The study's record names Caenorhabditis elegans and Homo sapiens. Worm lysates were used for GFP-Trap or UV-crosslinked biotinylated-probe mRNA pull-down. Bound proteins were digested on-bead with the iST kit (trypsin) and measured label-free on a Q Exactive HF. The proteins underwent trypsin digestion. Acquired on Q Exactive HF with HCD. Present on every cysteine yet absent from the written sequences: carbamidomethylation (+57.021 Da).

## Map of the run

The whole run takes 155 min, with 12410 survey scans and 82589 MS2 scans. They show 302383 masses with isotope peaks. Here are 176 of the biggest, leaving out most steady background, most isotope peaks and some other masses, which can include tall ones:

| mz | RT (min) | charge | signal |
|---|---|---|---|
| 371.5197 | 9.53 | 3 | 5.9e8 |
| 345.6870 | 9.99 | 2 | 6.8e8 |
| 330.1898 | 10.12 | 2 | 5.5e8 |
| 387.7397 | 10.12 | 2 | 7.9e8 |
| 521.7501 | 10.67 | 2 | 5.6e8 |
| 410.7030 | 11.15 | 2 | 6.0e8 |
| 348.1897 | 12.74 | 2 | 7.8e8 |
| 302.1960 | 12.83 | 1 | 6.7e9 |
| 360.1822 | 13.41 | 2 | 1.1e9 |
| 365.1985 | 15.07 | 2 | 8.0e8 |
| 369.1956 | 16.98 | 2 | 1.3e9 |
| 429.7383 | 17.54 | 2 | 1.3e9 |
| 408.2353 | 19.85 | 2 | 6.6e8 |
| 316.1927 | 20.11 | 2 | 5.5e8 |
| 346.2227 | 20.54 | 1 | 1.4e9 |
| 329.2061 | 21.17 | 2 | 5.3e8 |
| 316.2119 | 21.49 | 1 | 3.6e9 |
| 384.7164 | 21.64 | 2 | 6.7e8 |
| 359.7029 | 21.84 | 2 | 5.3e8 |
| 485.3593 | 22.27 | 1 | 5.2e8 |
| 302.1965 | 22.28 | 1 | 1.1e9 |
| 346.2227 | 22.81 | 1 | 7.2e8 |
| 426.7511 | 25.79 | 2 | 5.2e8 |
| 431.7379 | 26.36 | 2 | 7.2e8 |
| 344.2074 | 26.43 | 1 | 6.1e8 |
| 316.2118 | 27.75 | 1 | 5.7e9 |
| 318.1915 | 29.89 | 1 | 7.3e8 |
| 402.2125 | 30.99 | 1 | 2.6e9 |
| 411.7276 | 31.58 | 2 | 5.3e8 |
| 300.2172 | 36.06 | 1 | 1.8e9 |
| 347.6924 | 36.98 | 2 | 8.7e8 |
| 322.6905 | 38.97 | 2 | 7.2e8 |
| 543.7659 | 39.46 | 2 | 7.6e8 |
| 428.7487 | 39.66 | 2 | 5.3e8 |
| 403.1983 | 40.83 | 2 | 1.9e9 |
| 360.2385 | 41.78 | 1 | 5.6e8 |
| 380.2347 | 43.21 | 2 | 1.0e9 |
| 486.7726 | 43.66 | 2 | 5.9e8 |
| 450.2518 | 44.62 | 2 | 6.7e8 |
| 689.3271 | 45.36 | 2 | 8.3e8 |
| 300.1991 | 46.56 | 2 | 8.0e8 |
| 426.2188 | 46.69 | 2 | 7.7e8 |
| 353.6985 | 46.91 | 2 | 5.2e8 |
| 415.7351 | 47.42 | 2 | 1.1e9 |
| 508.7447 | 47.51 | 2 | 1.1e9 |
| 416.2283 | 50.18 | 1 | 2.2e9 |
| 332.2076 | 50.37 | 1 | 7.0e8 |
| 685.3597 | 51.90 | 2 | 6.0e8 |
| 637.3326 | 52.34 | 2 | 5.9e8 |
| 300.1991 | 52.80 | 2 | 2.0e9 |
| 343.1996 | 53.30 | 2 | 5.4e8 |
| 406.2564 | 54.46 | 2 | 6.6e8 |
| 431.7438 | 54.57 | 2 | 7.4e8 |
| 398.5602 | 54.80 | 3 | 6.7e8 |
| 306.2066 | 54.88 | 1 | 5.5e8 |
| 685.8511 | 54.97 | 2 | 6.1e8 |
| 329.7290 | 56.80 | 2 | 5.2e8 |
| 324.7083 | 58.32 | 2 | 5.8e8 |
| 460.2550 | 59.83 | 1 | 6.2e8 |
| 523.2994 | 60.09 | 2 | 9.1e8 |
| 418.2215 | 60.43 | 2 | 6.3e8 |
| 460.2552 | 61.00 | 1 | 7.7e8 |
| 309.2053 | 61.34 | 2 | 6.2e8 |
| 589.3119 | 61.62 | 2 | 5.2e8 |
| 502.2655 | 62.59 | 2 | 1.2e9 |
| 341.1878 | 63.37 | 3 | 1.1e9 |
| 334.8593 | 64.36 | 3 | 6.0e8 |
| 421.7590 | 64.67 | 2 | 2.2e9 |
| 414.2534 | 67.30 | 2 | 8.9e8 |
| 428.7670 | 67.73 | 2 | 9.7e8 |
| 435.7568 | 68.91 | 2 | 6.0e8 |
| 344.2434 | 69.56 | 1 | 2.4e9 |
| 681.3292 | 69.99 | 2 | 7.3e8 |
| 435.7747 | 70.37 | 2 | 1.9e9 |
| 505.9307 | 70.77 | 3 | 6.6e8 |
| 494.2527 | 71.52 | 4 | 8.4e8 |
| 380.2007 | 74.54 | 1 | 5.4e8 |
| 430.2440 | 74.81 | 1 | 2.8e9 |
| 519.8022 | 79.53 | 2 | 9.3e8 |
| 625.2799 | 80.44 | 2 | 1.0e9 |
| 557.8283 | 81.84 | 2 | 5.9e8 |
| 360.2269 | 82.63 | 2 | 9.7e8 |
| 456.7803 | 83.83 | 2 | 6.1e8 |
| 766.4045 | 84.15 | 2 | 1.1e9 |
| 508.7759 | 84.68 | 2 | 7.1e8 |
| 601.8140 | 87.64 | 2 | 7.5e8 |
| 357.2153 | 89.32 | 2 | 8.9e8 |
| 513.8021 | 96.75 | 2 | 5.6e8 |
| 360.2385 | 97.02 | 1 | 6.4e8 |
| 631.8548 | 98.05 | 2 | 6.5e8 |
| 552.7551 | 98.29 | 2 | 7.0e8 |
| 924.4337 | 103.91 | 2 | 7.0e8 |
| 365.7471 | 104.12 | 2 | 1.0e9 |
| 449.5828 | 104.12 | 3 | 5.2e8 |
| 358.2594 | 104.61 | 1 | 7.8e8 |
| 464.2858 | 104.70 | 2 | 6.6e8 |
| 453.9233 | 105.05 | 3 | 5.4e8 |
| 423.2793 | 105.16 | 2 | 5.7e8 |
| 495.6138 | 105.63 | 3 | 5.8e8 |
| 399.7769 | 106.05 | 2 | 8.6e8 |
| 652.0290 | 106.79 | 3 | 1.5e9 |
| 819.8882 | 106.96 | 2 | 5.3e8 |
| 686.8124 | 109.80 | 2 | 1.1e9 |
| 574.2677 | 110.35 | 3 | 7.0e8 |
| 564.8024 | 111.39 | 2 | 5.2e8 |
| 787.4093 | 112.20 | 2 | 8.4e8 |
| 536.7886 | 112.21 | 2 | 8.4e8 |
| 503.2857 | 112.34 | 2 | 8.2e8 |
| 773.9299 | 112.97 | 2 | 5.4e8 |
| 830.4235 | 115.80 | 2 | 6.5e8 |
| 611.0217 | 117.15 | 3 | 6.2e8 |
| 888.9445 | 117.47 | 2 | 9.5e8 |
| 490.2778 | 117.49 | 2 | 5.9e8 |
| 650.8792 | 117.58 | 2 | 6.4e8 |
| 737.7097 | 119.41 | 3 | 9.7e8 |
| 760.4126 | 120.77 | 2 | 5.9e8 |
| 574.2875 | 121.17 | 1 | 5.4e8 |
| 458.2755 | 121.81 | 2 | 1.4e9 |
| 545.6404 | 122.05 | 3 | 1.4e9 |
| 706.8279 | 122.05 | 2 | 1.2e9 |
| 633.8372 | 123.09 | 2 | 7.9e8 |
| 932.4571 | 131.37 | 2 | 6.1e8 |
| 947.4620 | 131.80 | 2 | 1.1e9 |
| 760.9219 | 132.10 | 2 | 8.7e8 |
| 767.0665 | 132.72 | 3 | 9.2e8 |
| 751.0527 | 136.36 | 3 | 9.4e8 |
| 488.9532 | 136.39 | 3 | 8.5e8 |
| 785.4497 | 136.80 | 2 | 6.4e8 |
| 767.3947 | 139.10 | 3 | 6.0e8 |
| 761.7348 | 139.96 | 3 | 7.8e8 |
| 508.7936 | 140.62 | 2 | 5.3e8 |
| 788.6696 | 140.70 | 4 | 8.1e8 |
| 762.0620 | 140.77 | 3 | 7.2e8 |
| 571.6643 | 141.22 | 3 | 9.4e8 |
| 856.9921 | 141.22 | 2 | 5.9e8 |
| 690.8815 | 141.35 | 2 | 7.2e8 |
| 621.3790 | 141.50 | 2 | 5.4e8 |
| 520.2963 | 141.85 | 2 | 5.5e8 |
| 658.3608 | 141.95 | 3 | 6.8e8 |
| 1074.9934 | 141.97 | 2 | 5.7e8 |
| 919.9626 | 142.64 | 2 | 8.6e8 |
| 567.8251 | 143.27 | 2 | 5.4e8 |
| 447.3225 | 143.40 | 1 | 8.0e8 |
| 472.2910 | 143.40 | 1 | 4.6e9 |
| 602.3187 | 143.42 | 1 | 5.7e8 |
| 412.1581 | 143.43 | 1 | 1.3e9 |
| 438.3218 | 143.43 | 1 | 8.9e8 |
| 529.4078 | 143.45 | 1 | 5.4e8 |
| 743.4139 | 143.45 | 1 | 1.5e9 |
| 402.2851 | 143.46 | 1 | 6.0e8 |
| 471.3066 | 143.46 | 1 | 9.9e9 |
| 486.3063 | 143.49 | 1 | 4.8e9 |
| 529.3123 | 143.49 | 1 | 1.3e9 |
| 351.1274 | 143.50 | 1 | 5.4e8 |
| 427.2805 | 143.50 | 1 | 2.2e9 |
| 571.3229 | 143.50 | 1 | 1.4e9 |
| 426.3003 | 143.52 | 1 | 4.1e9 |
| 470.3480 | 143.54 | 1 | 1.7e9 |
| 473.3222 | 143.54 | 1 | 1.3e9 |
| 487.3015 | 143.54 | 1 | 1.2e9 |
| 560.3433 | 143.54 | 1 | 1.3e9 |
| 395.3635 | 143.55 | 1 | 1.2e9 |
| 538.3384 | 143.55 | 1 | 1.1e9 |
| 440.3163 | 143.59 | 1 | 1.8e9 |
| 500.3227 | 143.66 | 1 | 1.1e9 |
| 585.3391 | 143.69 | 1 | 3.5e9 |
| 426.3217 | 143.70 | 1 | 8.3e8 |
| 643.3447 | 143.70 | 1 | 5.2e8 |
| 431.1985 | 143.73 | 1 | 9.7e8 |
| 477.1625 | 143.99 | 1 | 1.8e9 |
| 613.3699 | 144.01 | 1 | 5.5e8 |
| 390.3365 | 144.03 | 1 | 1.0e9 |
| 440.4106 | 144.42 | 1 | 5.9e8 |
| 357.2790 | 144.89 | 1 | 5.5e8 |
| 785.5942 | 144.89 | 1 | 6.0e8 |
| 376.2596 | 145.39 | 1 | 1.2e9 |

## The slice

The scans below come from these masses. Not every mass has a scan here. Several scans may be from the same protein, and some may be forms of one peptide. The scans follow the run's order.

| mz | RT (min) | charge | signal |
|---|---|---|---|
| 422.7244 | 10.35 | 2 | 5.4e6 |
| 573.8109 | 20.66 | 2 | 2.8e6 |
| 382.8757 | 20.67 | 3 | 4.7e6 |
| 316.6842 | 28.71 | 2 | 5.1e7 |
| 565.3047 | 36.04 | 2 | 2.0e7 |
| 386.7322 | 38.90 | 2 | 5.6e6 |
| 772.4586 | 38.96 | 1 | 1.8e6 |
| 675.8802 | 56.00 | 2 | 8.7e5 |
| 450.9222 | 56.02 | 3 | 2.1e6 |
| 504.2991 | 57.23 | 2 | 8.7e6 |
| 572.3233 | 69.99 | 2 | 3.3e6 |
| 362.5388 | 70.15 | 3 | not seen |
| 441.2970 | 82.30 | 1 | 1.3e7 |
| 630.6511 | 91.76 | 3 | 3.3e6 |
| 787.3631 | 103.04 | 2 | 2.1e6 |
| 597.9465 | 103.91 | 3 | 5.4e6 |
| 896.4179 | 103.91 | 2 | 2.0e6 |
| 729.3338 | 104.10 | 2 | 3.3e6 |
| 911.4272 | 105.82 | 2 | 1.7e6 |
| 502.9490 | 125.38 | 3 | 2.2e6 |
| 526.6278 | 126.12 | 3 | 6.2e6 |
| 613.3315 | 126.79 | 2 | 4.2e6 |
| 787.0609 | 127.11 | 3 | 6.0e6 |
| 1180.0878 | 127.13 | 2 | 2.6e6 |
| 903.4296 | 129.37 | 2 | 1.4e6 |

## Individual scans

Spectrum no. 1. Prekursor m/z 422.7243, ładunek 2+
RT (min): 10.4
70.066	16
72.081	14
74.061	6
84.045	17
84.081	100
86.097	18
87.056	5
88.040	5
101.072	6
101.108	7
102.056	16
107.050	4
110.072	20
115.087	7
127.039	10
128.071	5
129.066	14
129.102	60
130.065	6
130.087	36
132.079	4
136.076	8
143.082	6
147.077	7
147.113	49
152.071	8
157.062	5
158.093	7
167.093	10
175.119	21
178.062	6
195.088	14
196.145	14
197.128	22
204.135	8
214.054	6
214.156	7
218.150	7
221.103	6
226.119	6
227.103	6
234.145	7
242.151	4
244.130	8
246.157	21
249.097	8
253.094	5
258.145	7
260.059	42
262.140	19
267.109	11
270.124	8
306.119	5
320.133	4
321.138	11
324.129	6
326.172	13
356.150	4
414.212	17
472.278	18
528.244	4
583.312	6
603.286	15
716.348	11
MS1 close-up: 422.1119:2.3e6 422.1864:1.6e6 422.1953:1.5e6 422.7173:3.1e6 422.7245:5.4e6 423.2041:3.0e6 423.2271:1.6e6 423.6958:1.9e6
Peaks accounted for: 147.113 is y1 +K, 262.140 is y2 +D, 472.278 is y4 +PL, 716.348 is y6 +DE, 244.130 is b2 +KD, 583.312 is b5 +EPL, 129.102 is y1-H2O, 130.087 is y1-NH3, 226.119 is b2-H2O, 227.103 is b2-NH3, 356.150 is b3-NH3, 101.108 is a1, 414.212 is precursor-NH3²⁺, 326.172 is int. PLD, 70.066 is imm. P, 84.045 is imm. E-H2O, 84.081 is imm. K-NH3, 86.097 is imm. L/I, 88.040 is imm. D, 102.056 is imm. E
Interpretation: KDEPLDK - 99%
Source protein: glutamate synthase (NADH) (CELE_W07E11.1, G5EF05)

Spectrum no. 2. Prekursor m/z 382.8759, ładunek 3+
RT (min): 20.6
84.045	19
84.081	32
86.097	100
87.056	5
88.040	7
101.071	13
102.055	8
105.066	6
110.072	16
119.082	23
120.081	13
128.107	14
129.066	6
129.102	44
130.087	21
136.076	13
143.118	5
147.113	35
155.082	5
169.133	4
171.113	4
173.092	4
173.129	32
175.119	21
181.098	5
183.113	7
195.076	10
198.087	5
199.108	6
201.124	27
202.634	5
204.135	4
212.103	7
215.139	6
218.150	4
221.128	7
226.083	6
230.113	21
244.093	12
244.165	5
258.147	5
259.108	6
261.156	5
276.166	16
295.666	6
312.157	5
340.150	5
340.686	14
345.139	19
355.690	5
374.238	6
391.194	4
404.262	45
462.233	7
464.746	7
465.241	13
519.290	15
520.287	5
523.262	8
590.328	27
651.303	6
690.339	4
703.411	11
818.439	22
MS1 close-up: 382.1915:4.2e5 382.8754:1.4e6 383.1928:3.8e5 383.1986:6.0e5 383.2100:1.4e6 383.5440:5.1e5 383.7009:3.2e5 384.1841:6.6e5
Peaks accounted for: 147.113 is y1 +K, 404.262 is y3 +TR, 202.634 is y3²⁺, 519.290 is y4 +D, 590.328 is y5 +A, 295.666 is y5²⁺, 703.411 is y6 +I, 818.439 is y7 +D, 201.124 is b2 +VT, 129.102 is y1-H2O, 130.087 is y1-NH3, 464.746 is y8-H2O²⁺, 465.241 is y8-NH3²⁺, 183.113 is b2-H2O, 312.157 is b3-NH3, 173.129 is a2, 212.103 is int. TQ-H2O, 230.113 is int. TQ, 244.093 is int. QD, 345.139 is int. TQD, 84.045 is imm. Q-NH3, 84.081 is imm. K-NH3, 86.097 is imm. L/I, 88.040 is imm. D, 101.071 is imm. Q
Interpretation: VTQDIADTRK - 99%
Source protein: glutamate synthase (NADH) (CELE_W07E11.1, G5EF05)

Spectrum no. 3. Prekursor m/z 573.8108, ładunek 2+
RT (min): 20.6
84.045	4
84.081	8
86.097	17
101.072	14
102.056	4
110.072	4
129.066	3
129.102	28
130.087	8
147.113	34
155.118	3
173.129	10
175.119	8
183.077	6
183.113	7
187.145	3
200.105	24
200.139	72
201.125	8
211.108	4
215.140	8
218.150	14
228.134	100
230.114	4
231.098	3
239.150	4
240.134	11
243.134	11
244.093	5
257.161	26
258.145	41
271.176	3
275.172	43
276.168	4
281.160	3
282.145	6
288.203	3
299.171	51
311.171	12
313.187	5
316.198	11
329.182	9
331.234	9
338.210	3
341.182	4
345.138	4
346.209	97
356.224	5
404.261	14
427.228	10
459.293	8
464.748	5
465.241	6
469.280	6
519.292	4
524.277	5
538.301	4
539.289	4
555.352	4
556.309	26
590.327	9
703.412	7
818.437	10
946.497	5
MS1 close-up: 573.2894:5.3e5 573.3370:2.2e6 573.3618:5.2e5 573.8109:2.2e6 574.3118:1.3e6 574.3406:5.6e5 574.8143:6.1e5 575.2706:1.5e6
Same neutral mass as scan 2, at another charge and at about the same time. Shared peaks include that scan's b2, y1, y3, y4, y5, y6 and y7.
Peaks accounted for: 147.113 is y1 +K, 404.261 is y3 +TR, 519.292 is y4 +D, 590.327 is y5 +A, 703.412 is y6 +I, 818.437 is y7 +D, 946.497 is y8 +Q, 524.277 is y9²⁺ +T, 201.125 is b2 +VT, 329.182 is b3 +Q, 129.102 is y1-H2O, 130.087 is y1-NH3, 464.748 is y8-H2O²⁺, 465.241 is y8-NH3²⁺, 183.113 is b2-H2O, 311.171 is b3-H2O, 539.289 is b5-H2O, 173.129 is a2, 84.045 is imm. Q-NH3, 84.081 is imm. K-NH3, 86.097 is imm. L/I, 101.072 is imm. Q
Interpretation: VTQDIADTRK - 99%
Source protein: glutamate synthase (NADH) (CELE_W07E11.1, G5EF05)

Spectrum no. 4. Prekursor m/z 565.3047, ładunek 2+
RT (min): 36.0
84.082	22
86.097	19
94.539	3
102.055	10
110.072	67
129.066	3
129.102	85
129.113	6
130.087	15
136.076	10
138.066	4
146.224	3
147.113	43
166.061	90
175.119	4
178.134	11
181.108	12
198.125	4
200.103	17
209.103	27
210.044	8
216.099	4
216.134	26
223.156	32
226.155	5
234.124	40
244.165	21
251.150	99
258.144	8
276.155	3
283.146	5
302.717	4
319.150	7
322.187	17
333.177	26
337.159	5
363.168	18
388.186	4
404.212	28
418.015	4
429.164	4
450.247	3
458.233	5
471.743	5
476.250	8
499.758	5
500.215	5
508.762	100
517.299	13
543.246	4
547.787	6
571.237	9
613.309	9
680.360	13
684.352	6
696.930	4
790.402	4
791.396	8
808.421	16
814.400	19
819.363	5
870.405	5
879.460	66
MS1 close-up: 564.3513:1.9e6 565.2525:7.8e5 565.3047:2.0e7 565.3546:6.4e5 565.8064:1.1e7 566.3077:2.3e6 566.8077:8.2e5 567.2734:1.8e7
Peaks accounted for: none made
Interpretation: no peptide assigned

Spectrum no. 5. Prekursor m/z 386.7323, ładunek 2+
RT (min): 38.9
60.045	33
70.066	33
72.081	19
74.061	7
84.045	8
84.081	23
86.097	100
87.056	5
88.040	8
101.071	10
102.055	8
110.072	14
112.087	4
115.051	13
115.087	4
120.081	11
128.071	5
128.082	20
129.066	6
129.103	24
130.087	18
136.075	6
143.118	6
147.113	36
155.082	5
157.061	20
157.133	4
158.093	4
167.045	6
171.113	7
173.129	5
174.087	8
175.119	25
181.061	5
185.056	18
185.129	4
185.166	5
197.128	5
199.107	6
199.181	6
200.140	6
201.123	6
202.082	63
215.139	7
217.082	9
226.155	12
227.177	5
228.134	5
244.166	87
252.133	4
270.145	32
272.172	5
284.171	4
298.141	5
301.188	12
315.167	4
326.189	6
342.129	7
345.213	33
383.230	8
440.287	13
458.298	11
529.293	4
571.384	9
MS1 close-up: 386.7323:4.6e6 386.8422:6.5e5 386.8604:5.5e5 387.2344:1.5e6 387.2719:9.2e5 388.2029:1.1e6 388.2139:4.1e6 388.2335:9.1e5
Peaks accounted for: 147.113 is y1 +K, 244.166 is y2 +P, 345.213 is y3 +T, 458.298 is y4 +L, 571.384 is y5 +I, 202.082 is b2 +SN, 315.167 is b3 +I, 529.293 is b5 +LT, 129.103 is y1-H2O, 130.087 is y1-NH3, 226.155 is y2-H2O, 440.287 is y4-H2O, 185.056 is b2-NH3, 298.141 is b3-NH3, 60.045 is a1, 174.087 is a2, 171.113 is int. TP-CO, 197.128 is int. LT-H2O, 199.107 is int. TP, 199.181 is int. IL-CO, 200.140 is int. NI-CO, 215.139 is int. LT, 227.177 is int. IL, 228.134 is int. NI, 70.066 is imm. P, 74.061 is imm. T, 84.081 is imm. K-NH3, 86.097 is imm. L/I, 87.056 is imm. N
Interpretation: SNILTPK - 98%
Source protein: glutamate synthase (NADH) (CELE_W07E11.1, G5EF05)

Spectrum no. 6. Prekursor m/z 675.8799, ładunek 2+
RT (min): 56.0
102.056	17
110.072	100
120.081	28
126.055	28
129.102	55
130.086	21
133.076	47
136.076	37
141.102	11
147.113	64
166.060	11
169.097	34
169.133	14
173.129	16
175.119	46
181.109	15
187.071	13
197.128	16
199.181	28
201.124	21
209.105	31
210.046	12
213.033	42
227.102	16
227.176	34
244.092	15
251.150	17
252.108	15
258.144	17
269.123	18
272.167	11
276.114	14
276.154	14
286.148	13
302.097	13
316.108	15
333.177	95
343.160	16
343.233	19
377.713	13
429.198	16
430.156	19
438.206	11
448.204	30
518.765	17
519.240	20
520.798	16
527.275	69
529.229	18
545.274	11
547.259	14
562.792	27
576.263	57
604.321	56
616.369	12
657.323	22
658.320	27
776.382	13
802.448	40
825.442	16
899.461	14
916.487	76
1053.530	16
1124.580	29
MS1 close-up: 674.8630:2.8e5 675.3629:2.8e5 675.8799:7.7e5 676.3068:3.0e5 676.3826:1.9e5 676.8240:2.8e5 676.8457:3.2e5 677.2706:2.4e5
Peaks accounted for: 175.119 is y1 +R, 616.369 is y5, 802.448 is y7 +GE, 916.487 is y8 +N, 1053.530 is y9 +H, 527.275 is y9²⁺, 1124.580 is y10 +A, 562.792 is y10²⁺, 227.176 is b2 +IL, 899.461 is y8-NH3, 518.765 is y9-NH3²⁺, 199.181 is a2, 102.056 is imm. E, 110.072 is imm. H
Interpretation: ILAHNGEINTLR - 99%
Source protein: glutamate synthase (NADH) (CELE_W07E11.1, G5EF05)

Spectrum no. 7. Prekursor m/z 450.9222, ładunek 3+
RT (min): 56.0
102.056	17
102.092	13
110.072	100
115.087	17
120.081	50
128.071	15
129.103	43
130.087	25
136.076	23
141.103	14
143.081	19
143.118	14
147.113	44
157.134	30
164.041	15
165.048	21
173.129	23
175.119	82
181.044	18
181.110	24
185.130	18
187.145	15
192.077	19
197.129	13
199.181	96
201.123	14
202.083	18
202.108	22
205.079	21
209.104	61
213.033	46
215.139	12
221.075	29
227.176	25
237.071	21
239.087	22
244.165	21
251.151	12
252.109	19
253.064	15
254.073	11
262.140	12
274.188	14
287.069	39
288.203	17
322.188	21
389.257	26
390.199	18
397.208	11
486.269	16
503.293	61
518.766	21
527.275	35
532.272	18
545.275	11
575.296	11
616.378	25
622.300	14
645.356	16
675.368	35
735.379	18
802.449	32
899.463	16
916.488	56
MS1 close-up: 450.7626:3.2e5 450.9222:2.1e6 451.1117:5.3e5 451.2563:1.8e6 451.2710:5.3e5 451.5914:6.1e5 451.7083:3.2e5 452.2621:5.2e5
The same neutral mass as scan 6, in a different charge state and at about the same time. Recurring here: that scan's b2, y1, y5, y7, y8 and y9²⁺.
Peaks accounted for: 175.119 is y1 +R, 288.203 is y2 +L, 389.257 is y3 +T, 503.293 is y4 +N, 616.378 is y5 +I, 802.449 is y7 +GE, 916.488 is y8 +N, 527.275 is y9²⁺ +H, 227.176 is b2 +IL, 735.379 is b7, 532.272 is b10²⁺ +INT, 486.269 is y4-NH3, 899.463 is y8-NH3, 518.766 is y9-NH3²⁺, 199.181 is a2, 322.188 is int. LAH, 102.056 is imm. E, 110.072 is imm. H
Interpretation: ILAHNGEINTLR - 99%
Source protein: glutamate synthase (NADH) (CELE_W07E11.1, G5EF05)

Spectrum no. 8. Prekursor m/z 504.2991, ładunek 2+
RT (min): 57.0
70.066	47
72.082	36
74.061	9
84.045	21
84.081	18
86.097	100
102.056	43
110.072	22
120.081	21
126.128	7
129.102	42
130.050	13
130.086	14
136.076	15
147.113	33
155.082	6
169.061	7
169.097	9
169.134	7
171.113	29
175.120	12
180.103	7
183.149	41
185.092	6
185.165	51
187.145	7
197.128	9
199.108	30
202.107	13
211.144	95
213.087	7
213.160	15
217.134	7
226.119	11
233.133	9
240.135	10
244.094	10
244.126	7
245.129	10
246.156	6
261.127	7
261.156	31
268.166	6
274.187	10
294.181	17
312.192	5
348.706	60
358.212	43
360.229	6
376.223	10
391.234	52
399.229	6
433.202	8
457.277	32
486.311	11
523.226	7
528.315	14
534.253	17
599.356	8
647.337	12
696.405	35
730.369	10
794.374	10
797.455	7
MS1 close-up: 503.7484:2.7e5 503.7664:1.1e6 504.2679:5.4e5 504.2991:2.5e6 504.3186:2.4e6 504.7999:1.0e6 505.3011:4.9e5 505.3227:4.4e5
Peaks accounted for: 147.113 is y1 +K, 261.156 is y2 +N, 457.277 is y4 +PV, 528.315 is y5 +A, 599.356 is y6 +A, 696.405 is y7 +P, 348.706 is y7²⁺, 797.455 is y8 +T, 399.229 is y8²⁺, 211.144 is b2 +IP, 312.192 is b3 +T, 129.102 is y1-H2O, 130.086 is y1-NH3, 294.181 is b3-H2O, 391.234 is b4-H2O, 183.149 is a2, 169.097 is int. PA, 169.134 is int. PV-CO, 171.113 is int. PT-CO, 197.128 is int. PV, 199.108 is int. PT, 240.135 is int. PAA, 268.166 is int. APV, 70.066 is imm. P, 72.082 is imm. V, 74.061 is imm. T, 84.081 is imm. K-NH3, 86.097 is imm. L/I
Interpretation: IPTPAAPVNK - 99%
Source protein: Sjogren's syndrome/scleroderma autoantigen 1 (Autoantigen p27) (CELE_Y39A1A.3, G5EEN7)

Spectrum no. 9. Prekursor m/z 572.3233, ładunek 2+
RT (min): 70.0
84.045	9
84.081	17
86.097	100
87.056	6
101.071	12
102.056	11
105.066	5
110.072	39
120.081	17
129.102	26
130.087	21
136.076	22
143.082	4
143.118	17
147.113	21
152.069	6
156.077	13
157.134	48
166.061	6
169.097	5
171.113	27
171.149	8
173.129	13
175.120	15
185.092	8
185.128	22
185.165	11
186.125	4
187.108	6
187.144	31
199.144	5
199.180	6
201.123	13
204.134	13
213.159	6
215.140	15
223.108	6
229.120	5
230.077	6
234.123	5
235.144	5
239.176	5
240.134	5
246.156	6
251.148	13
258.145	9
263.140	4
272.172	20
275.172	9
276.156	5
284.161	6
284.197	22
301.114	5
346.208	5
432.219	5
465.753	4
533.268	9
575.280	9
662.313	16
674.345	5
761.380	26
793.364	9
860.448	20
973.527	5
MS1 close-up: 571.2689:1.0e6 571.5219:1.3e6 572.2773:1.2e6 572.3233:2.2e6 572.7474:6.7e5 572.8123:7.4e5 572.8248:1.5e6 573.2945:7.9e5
Peaks accounted for: 175.120 is y1 +R, 246.156 is y2 +A, 432.219 is y4 +GE, 533.268 is y5 +T, 662.313 is y6 +E, 761.380 is y7 +V, 860.448 is y8 +V, 973.527 is y9 +I, 171.113 is b2 +VA, 284.197 is b3 +I, 143.118 is a2, 84.045 is imm. E-H2O, 86.097 is imm. L/I, 102.056 is imm. E
Interpretation: VAIVVETGEAR - 99%
Source protein: glutamate synthase (NADH) (CELE_W07E11.1, G5EF05)

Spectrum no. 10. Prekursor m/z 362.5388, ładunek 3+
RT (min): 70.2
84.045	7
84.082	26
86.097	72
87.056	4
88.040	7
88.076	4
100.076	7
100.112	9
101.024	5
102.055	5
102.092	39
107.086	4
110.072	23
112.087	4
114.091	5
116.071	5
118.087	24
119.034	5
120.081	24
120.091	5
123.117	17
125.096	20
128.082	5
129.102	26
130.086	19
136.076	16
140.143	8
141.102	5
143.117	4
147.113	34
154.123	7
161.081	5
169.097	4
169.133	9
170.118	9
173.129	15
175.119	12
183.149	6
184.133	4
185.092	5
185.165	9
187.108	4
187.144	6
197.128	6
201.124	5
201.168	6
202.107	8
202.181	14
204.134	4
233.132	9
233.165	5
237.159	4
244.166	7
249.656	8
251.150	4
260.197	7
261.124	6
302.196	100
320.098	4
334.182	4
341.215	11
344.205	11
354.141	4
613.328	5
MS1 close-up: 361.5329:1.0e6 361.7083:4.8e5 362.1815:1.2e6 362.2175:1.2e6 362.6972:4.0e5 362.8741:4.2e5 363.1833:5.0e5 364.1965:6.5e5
Peaks accounted for: 147.113 is y1 +K, 260.197 is y2 +L, 249.656 is y4²⁺ +TH, 613.328 is y5 +D, 261.124 is b2 +M[+15.9949]L, 129.102 is y1-H2O, 130.086 is y1-NH3, 197.128 is b2-CH4SO, 233.132 is a2, 354.141 is int. DTH, 84.082 is imm. K-NH3, 86.097 is imm. L/I, 88.040 is imm. D, 110.072 is imm. H
Interpretation: M[+15.9949]LLVDTHLK - 95%
Source protein: glutamate synthase (NADH) (CELE_W07E11.1, G5EF05)

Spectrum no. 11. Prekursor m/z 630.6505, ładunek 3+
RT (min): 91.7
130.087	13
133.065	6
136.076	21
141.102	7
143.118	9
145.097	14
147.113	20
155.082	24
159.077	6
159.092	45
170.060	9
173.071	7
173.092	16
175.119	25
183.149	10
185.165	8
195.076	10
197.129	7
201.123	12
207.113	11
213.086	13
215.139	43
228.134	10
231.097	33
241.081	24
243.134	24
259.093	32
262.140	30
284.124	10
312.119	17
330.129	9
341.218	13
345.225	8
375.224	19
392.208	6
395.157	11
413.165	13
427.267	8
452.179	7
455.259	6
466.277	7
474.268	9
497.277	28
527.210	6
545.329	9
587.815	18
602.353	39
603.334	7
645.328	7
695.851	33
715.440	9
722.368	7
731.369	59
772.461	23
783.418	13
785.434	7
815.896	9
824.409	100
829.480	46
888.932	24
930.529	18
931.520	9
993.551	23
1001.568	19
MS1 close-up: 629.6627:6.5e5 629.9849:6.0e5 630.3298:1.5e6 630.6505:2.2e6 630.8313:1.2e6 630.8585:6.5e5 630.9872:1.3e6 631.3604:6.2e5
Peaks accounted for: 175.119 is y1 +R, 345.225 is y3 +VA, 474.268 is y4 +E, 587.815 is y10²⁺, 645.328 is y11²⁺ +D, 695.851 is y12²⁺ +T, 731.369 is y13²⁺ +A, 824.409 is y14²⁺ +W, 888.932 is y15²⁺ +E, 243.134 is b2 +LE, 722.368 is y13-H2O²⁺, 815.896 is y14-NH3²⁺, 215.139 is a2, 159.092 is imm. W
Interpretation: LEWATDRLNSTEEVAR - 99%
Source protein: Sjogren's syndrome/scleroderma autoantigen 1 (Autoantigen p27) (CELE_Y39A1A.3, G5EEN7)

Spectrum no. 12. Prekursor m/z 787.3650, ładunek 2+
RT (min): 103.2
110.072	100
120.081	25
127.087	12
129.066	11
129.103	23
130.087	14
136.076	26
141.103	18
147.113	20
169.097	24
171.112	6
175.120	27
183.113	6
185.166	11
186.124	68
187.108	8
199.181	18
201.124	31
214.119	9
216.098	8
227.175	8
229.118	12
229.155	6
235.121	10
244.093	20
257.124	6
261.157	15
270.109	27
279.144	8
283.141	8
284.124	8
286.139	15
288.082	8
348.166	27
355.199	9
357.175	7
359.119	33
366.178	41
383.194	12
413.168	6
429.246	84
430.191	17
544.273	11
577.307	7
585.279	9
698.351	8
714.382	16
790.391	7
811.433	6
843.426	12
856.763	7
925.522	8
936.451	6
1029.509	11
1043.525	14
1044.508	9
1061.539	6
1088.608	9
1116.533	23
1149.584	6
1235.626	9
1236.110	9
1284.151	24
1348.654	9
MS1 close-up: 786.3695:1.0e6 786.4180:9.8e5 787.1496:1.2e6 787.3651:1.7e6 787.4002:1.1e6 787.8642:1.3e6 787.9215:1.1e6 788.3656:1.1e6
Peaks accounted for: 147.113 is y1 +K, 261.157 is y2 +N, 429.246 is y4 +PA, 544.273 is y5 +D, 714.382 is y7 +GL, 843.426 is y8 +E, 1029.509 is y9 +W, 1116.533 is y10 +S, 129.066 is b2 +AG, 244.093 is b3 +D, 359.119 is b4 +D, 129.103 is y1-H2O, 130.087 is y1-NH3, 216.098 is a3, 283.141 is int. PAN, 284.124 is int. DPA, 286.139 is int. GLD, 288.082 is int. GDD, 383.194 is int. GLDP
Interpretation: AGDDVSWEGLDPANK - 99%
Source protein: glutamate synthase (NADH) (CELE_W07E11.1, G5EF05)

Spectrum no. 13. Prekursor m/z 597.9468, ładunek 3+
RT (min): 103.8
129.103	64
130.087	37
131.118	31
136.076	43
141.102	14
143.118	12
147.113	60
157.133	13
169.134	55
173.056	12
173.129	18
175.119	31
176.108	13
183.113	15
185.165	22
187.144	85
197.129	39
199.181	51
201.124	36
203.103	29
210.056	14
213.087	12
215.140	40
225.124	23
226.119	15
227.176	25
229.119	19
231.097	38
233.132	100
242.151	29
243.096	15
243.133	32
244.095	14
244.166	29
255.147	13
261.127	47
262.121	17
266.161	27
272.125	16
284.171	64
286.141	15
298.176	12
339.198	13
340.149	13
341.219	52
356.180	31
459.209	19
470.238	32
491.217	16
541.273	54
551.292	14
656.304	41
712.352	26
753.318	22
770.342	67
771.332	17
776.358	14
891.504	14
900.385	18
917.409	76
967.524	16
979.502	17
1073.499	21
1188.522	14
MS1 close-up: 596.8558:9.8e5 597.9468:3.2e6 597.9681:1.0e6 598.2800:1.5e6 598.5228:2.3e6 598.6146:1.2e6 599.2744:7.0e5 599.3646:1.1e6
Peaks accounted for: 147.113 is y1 +K, 284.171 is y2 +H, 470.238 is y4 +GE, 541.273 is y5 +A, 656.304 is y6 +D, 770.342 is y7 +N, 917.409 is y8 +F, 459.209 is y8²⁺, 1073.499 is y10 +GV, 1188.522 is y11 +D, 261.127 is b2 +M[+15.9949]L, 491.217 is b4 +TE, 776.358 is b7 +LDG, 129.103 is y1-H2O, 130.087 is y1-NH3, 266.161 is y2-H2O, 753.318 is y7-NH3, 900.385 is y8-NH3, 197.129 is b2-CH4SO, 298.176 is b3-CH4SO, 712.352 is b7-CH4SO, 233.132 is a2, 244.095 is int. DAG, 272.125 is int. DGV, 286.141 is int. LDG
Interpretation: M[+15.9949]LTELDGVFNDAGEHK - 99%
Source protein: glutamate synthase (NADH) (CELE_W07E11.1, G5EF05)

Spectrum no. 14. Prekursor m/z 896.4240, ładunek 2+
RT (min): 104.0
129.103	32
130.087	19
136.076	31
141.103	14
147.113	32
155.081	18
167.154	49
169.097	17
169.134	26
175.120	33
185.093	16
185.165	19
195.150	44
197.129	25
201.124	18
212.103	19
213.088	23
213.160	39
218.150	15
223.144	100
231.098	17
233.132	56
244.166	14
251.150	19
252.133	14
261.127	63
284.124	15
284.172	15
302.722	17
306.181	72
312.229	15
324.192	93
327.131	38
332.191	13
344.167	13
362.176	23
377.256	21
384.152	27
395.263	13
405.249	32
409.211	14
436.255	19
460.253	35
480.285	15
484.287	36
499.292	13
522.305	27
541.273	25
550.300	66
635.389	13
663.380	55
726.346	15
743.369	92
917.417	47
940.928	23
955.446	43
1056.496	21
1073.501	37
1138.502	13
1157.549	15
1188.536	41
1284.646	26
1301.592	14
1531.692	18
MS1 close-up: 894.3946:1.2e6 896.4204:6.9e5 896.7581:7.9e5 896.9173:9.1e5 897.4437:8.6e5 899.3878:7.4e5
Same neutral mass as scan 13, in a different charge state and at about the same time. The peaks in common include scan 13's b2, y1, y2, y5, y8, y10 and y11.
Peaks accounted for: 147.113 is y1 +K, 284.172 is y2 +H, 541.273 is y5 +AGE, 917.417 is y8 +FND, 1073.501 is y10 +GV, 1188.536 is y11 +D, 1531.692 is y14 +TEL, 261.127 is b2 +M[+15.9949]L, 362.176 is b3 +T, 129.103 is y1-H2O, 130.087 is y1-NH3, 197.129 is b2-CH4SO, 344.167 is b3-H2O, 233.132 is a2
Interpretation: M[+15.9949]LTELDGVFNDAGEHK - 90%
Source protein: glutamate synthase (NADH) (CELE_W07E11.1, G5EF05)

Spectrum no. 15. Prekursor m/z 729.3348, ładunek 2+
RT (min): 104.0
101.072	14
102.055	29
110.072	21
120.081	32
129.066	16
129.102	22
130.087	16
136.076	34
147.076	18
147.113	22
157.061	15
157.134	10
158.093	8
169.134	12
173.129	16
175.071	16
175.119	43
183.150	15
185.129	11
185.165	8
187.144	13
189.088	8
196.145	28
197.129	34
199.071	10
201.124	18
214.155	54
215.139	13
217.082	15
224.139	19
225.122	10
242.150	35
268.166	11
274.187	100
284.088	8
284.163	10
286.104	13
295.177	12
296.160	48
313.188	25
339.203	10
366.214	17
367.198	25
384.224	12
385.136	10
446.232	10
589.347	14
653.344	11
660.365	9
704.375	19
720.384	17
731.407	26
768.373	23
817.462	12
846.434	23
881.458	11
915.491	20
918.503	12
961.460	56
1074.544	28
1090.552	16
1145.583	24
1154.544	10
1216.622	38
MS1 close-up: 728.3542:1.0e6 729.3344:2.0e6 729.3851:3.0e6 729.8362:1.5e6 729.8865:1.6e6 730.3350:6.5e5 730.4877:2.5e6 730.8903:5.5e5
Peaks accounted for: 175.119 is y1 +R, 653.344 is y5, 768.373 is y6 +D, 881.458 is y7 +L, 1154.544 is y10 +GDT, 175.071 is b2 +SS, 158.093 is y1-NH3, 589.347 is y5-CH4SO, 704.375 is y6-CH4SO, 817.462 is y7-CH4SO, 918.503 is y8-CH4SO, 1090.552 is y10-CH4SO, 157.061 is b2-H2O, 286.104 is b3-H2O, 147.076 is a2, 102.055 is imm. E, 120.081 is imm. F
Interpretation: SSEGDTLDAM[+15.9949]FLR - 99%
Source protein: Uncharacterized protein F37A4.1 (F37A4.1, P41879)

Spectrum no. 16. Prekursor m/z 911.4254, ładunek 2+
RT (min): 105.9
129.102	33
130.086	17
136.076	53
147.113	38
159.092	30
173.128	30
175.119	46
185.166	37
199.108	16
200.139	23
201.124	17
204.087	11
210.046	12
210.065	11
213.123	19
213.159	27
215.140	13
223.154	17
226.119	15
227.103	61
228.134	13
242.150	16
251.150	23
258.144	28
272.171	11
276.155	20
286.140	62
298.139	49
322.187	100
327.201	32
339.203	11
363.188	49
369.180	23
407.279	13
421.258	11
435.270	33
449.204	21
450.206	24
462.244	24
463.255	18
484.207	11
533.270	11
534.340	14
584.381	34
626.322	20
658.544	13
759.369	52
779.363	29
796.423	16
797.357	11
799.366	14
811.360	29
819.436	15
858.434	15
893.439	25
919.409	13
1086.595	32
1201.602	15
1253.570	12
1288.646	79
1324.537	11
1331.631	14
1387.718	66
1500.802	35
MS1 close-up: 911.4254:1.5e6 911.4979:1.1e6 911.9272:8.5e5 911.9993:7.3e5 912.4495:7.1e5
Peaks accounted for: 147.113 is y1 +K, 276.155 is y2 +E, 533.270 is y4 +AW, 759.369 is y6 +PE, 858.434 is y7 +V, 1253.570 is y10 +M[+15.9949]TM[+15.9949], 811.360 is y14²⁺, 201.124 is b2 +SL, 129.102 is y1-H2O, 130.086 is y1-NH3, 258.144 is y2-H2O, 1331.631 is y12-CH4SO, 779.363 is y14-CH4SO²⁺, 799.366 is b8-H2O, 173.128 is a2, 159.092 is imm. W
Interpretation: SLPEAAM[+15.9949]TM[+15.9949]VPEAWEK - 90%
Source protein: glutamate synthase (NADH) (CELE_W07E11.1, G5EF05)

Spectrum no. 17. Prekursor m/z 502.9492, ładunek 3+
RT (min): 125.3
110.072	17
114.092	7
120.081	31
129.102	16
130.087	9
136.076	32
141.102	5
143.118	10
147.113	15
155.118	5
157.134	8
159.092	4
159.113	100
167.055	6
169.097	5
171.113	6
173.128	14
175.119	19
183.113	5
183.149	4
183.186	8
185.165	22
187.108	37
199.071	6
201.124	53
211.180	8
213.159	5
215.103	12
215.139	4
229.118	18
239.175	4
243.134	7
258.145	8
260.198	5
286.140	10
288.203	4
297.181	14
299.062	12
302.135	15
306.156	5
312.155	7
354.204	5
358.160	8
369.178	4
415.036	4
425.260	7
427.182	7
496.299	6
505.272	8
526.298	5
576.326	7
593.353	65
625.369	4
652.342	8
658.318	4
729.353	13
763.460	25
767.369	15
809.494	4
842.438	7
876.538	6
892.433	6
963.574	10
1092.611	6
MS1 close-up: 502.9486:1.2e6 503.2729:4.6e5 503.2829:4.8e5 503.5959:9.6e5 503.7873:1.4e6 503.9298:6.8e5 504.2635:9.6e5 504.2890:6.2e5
Peaks accounted for: 175.119 is y1 +R, 288.203 is y2 +L, 425.260 is y3 +H, 496.299 is y4 +A, 593.353 is y5 +P, 297.181 is y5²⁺, 763.460 is y7 +GI, 876.538 is y8 +L, 963.574 is y9 +S, 1092.611 is y10 +E, 187.108 is b2 +SV, 302.135 is b3 +D, 576.326 is y5-NH3, 169.097 is b2-H2O, 159.113 is a2, 143.118 is int. LG-CO, 171.113 is int. LG, 173.128 is int. SL-CO, 183.113 is int. SL-H2O, 201.124 is int. SL, 215.103 is int. VD, 215.139 is int. IE-CO, 229.118 is int. DI, 243.134 is int. IE, 258.145 is int. SLG, 306.156 is int. PAH, 358.160 is int. DIE, 110.072 is imm. H
Interpretation: SVDIESLGIPAHLR - 99%
Source protein: glutamate synthase (NADH) (CELE_W07E11.1, G5EF05)

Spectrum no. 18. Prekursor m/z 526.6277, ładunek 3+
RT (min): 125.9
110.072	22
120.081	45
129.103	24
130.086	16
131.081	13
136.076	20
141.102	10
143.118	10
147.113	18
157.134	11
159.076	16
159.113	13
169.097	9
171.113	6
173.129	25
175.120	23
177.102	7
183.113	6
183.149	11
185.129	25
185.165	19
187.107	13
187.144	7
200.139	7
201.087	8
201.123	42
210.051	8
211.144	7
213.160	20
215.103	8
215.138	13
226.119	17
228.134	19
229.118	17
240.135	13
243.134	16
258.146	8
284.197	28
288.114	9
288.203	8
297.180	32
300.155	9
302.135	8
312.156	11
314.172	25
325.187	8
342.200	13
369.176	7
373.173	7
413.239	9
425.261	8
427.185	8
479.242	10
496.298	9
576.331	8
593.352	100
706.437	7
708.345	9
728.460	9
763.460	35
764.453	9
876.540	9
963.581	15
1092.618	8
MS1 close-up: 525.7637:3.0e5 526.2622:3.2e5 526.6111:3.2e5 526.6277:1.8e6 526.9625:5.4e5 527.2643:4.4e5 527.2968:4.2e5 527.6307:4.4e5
Compared with scan 17, the neutral mass is about 71.04 Da heavier. The peaks in common include that scan's y3, y4, y5, y5²⁺, y7, y8, y9 and y10. Moved by the same mass: scan 17's b2 to 258.146 (b3 here), b3 to 373.173 (b4 here).
Peaks accounted for: 175.120 is y1 +R, 288.203 is y2 +L, 425.261 is y3 +H, 496.298 is y4 +A, 593.352 is y5 +P, 297.180 is y5²⁺, 706.437 is y6 +I, 763.460 is y7 +G, 876.540 is y8 +L, 963.581 is y9 +S, 1092.618 is y10 +E, 159.076 is b2 +AS, 258.146 is b3 +V, 373.173 is b4 +D, 576.331 is y5-NH3, 240.135 is b3-H2O, 131.081 is a2, 284.197 is int. LGI, 302.135 is int. SVD, 110.072 is imm. H
Interpretation: ASVDIESLGIPAHLR - 99%
Source protein: glutamate synthase (NADH) (CELE_W07E11.1, G5EF05)

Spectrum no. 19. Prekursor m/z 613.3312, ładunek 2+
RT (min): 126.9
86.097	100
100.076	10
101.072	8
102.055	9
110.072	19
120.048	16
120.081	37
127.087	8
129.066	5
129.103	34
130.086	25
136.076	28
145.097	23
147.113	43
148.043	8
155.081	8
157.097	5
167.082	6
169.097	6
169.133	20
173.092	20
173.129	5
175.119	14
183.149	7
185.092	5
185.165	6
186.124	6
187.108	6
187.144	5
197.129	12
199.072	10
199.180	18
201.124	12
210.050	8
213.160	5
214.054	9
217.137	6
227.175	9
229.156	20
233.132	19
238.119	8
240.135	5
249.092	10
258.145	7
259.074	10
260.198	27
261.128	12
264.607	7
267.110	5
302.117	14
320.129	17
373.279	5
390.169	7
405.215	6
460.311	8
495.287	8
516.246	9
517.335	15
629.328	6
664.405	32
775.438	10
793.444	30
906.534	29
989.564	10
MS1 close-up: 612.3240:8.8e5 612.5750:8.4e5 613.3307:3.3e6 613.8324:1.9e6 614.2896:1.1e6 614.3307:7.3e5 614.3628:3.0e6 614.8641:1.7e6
Peaks accounted for: 147.113 is y1 +K, 260.198 is y2 +L, 373.279 is y3 +I, 460.311 is y4 +S, 517.335 is y5 +G, 664.405 is y6 +F, 793.444 is y7 +E, 906.534 is y8 +L, 173.092 is b2 +AT, 320.129 is b3 +M[+15.9949], 129.103 is y1-H2O, 130.086 is y1-NH3, 775.438 is y7-H2O, 989.564 is y9-CH4SO, 155.081 is b2-H2O, 302.117 is b3-H2O, 145.097 is a2, 173.129 is int. SI-CO, 199.180 is int. IL-CO, 201.124 is int. SI, 227.175 is int. IL, 233.132 is int. M[+15.9949]L-CO, 240.135 is int. GSI-H2O, 249.092 is int. TM[+15.9949], 258.145 is int. GSI, 261.128 is int. M[+15.9949]L, 390.169 is int. M[+15.9949]LE, 405.215 is int. FGSI, 86.097 is imm. L/I, 102.055 is imm. E, 120.081 is imm. F
Interpretation: ATM[+15.9949]LEFGSILK - 99%
Source protein: glutamate synthase (NADH) (CELE_W07E11.1, G5EF05)

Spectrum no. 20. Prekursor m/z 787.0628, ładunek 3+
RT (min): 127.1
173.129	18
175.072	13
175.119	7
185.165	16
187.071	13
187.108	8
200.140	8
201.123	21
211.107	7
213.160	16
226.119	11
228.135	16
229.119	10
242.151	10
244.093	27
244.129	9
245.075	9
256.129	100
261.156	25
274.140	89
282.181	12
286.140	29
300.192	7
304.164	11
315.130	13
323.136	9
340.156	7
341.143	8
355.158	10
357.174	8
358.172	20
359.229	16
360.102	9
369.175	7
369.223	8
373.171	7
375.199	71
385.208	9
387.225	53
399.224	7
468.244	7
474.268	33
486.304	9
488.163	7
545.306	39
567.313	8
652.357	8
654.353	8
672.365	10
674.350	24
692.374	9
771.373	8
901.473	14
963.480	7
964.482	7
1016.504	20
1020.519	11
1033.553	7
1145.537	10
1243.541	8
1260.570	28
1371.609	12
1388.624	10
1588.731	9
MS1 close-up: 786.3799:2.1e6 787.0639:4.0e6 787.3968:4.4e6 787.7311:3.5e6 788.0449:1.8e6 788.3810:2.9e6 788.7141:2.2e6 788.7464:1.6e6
Peaks accounted for: 261.156 is y2 +NK, 375.199 is y3 +N, 474.268 is y4 +V, 545.306 is y5 +A, 674.350 is y6 +E, 901.473 is y8 +LN, 1016.504 is y9 +D, 1145.537 is y10 +E, 1260.570 is y11 +D, 1388.624 is y12 +Q, 1588.731 is y14 +SL, 175.072 is b2 +SS, 274.140 is b3 +V, 387.225 is b4 +I, 672.365 is b7 +VGE, 244.129 is y2-NH3, 358.172 is y3-NH3, 771.373 is y7-NH3, 1243.541 is y11-NH3, 1371.609 is y12-NH3, 256.129 is b3-H2O, 654.353 is b7-H2O, 359.229 is a4, 173.129 is int. SL-CO, 185.165 is int. VI-CO, 187.071 is int. GE, 187.108 is int. SV, 200.140 is int. LN-CO, 201.123 is int. SL, 211.107 is int. EV-H2O, 213.160 is int. VI, 228.135 is int. LN, 229.119 is int. EV, 242.151 is int. LQ, 244.093 is int. QD, 245.075 is int. DE, 282.181 is int. SVI-H2O, 286.140 is int. VGE, 300.192 is int. SVI, 315.130 is int. NEA, 357.174 is int. LQD, 360.102 is int. DED, 373.171 is int. GEVS, 385.208 is int. VGEV, 399.224 is int. IVGE, 488.163 is int. QDED
Interpretation: SSVIVGEVSLQDEDLNEAVNNK - 99%
Source protein: Sjogren's syndrome/scleroderma autoantigen 1 (Autoantigen p27) (CELE_Y39A1A.3, G5EEN7)

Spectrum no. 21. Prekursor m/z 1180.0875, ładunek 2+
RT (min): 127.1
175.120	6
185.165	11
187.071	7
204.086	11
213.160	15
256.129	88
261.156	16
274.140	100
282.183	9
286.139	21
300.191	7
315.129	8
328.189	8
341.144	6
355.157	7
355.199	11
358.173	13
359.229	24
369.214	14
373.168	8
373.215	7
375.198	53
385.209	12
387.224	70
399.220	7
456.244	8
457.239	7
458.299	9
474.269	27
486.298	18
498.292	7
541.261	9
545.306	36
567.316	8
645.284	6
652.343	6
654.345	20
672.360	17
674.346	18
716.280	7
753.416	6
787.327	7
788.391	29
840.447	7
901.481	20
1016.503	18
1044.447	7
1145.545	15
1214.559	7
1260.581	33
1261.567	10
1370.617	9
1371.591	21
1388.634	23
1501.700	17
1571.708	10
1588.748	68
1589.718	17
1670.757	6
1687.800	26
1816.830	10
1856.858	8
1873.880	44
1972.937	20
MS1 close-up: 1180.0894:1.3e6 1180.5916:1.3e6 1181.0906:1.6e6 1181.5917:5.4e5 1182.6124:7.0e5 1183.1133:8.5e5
Same neutral mass as scan 20, in a different charge state and at about the same time. Recurring here: that scan's y5, y6, y8, y9, y10, y11, y12 and y14.
Peaks accounted for: 261.156 is y2 +NK, 375.198 is y3 +N, 474.269 is y4 +V, 545.306 is y5 +A, 674.346 is y6 +E, 788.391 is y7 +N, 901.481 is y8 +L, 1016.503 is y9 +D, 1145.545 is y10 +E, 1260.581 is y11 +D, 1388.634 is y12 +Q, 1501.700 is y13 +L, 1588.748 is y14 +S, 1687.800 is y15 +V, 1816.830 is y16 +E, 1873.880 is y17 +G, 1972.937 is y18 +V, 274.140 is b3 +SSV, 387.224 is b4 +I, 486.298 is b5 +V, 672.360 is b7 +GE, 358.173 is y3-NH3, 457.239 is y4-NH3, 1370.617 is y12-H2O, 1371.591 is y12-NH3, 1571.708 is y14-NH3, 1856.858 is y17-NH3, 256.129 is b3-H2O, 369.214 is b4-H2O, 654.345 is b7-H2O, 753.416 is b8-H2O, 840.447 is b9-H2O, 359.229 is a4, 458.299 is a5, 185.165 is int. VI-CO, 187.071 is int. GE, 213.160 is int. VI, 282.183 is int. SVI-H2O, 286.139 is int. VGE, 300.191 is int. SVI, 315.129 is int. NEA, 385.209 is int. VGEV
Interpretation: SSVIVGEVSLQDEDLNEAVNNK - 99%
Source protein: Sjogren's syndrome/scleroderma autoantigen 1 (Autoantigen p27) (CELE_Y39A1A.3, G5EEN7)

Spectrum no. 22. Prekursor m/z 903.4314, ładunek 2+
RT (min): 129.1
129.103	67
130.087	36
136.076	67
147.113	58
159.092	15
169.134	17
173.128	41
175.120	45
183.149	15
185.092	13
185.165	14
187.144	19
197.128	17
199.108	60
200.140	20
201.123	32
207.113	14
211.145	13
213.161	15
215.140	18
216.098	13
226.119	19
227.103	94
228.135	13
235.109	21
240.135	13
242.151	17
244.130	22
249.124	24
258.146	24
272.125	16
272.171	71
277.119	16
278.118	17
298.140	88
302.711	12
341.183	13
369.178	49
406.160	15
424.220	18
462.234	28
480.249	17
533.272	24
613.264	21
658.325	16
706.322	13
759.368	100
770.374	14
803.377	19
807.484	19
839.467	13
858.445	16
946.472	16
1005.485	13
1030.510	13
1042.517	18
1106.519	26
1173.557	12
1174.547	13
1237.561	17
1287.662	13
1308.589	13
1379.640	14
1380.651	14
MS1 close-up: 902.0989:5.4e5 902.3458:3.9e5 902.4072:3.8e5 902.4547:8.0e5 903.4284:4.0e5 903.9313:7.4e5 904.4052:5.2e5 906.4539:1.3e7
Against scan 16, the neutral mass is about 15.99 Da lighter. The peaks in common include scan 16's b2, y1, y4, y6 and y7. Shifted by that mass, divided by the ion's charge: scan 16's y10 to 1237.561, y14²⁺ to 803.377.
Peaks accounted for: 147.113 is y1 +K, 462.234 is y3 +WE, 533.272 is y4 +A, 759.368 is y6 +PE, 858.445 is y7 +V, 1005.485 is y8 +M[+15.9949], 1106.519 is y9 +T, 1237.561 is y10 +M, 1308.589 is y11 +A, 1379.640 is y12 +A, 803.377 is y14²⁺ +PE, 201.123 is b2 +SL, 129.103 is y1-H2O, 130.087 is y1-NH3, 258.146 is y2-H2O, 1042.517 is y9-CH4SO, 1173.557 is y10-CH4SO, 480.249 is b5-H2O, 173.128 is a2, 272.125 is int. EAA, 298.140 is int. PEA, 369.178 is int. PEAA, 613.264 is int. PEAWE, 159.092 is imm. W, 1380.651 is y12 M+1
Interpretation: SLPEAAMTM[+15.9949]VPEAWEK - 99%
Source protein: glutamate synthase (NADH) (CELE_W07E11.1, G5EF05)

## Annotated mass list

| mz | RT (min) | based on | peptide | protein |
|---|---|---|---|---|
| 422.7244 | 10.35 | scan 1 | KDEPLDK | glutamate synthase (NADH) (G5EF05) |
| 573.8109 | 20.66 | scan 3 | VTQDIADTRK | glutamate synthase (NADH) (G5EF05) |
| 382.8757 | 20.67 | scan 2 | VTQDIADTRK | glutamate synthase (NADH) (G5EF05) |
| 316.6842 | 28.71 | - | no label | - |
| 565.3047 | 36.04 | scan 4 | no label | - |
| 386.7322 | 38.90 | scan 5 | SNILTPK | glutamate synthase (NADH) (G5EF05) |
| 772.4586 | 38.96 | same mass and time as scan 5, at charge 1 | SNILTPK | glutamate synthase (NADH) (G5EF05) |
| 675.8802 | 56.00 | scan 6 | ILAHNGEINTLR | glutamate synthase (NADH) (G5EF05) |
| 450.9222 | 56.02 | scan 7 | ILAHNGEINTLR | glutamate synthase (NADH) (G5EF05) |
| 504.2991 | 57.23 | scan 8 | IPTPAAPVNK | Sjogren's syndrome/scleroderma autoantigen 1 (Autoantigen p27) (G5EEN7) |
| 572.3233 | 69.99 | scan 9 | VAIVVETGEAR | glutamate synthase (NADH) (G5EF05) |
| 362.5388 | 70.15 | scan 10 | M[+15.9949]LLVDTHLK | glutamate synthase (NADH) (G5EF05) |
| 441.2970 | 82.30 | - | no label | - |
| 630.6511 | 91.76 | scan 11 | LEWATDRLNSTEEVAR | Sjogren's syndrome/scleroderma autoantigen 1 (Autoantigen p27) (G5EEN7) |
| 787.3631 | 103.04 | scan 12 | AGDDVSWEGLDPANK | glutamate synthase (NADH) (G5EF05) |
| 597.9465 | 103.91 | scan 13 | M[+15.9949]LTELDGVFNDAGEHK | glutamate synthase (NADH) (G5EF05) |
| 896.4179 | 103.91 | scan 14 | M[+15.9949]LTELDGVFNDAGEHK | glutamate synthase (NADH) (G5EF05) |
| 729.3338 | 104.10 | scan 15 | SSEGDTLDAM[+15.9949]FLR | F37A4.1 |
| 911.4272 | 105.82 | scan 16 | SLPEAAM[+15.9949]TM[+15.9949]VPEAWEK | glutamate synthase (NADH) (G5EF05) |
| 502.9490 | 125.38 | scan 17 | SVDIESLGIPAHLR | glutamate synthase (NADH) (G5EF05) |
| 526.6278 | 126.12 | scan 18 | ASVDIESLGIPAHLR | glutamate synthase (NADH) (G5EF05) |
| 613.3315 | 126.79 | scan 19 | ATM[+15.9949]LEFGSILK | glutamate synthase (NADH) (G5EF05) |
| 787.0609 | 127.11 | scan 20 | SSVIVGEVSLQDEDLNEAVNNK | Sjogren's syndrome/scleroderma autoantigen 1 (Autoantigen p27) (G5EEN7) |
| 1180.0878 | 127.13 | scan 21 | SSVIVGEVSLQDEDLNEAVNNK | Sjogren's syndrome/scleroderma autoantigen 1 (Autoantigen p27) (G5EEN7) |
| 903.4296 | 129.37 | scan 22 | SLPEAAMTM[+15.9949]VPEAWEK | glutamate synthase (NADH) (G5EF05) |

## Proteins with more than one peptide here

- Scans 1, 2, 3, 5, 6, 7, 9, 10, 12, 13, 14, 16, 17, 18, 19 and 22: 12 peptides of glutamate synthase (NADH) (CELE_W07E11.1, G5EF05). These scans cover residues 252-263, 316-331, 416-424, 688-698, 1008-1017, 1238-1248, 1277-1292, 1649-1663, 1665-1671, 1940-1954 and 2105-2111 of its 2175 residues.
- Scans 8, 11, 20 and 21: 3 peptides of Sjogren's syndrome/scleroderma autoantigen 1 (Autoantigen p27) (CELE_Y39A1A.3, G5EEN7). These scans cover residues 103-134 and 176-191 of its 211 residues.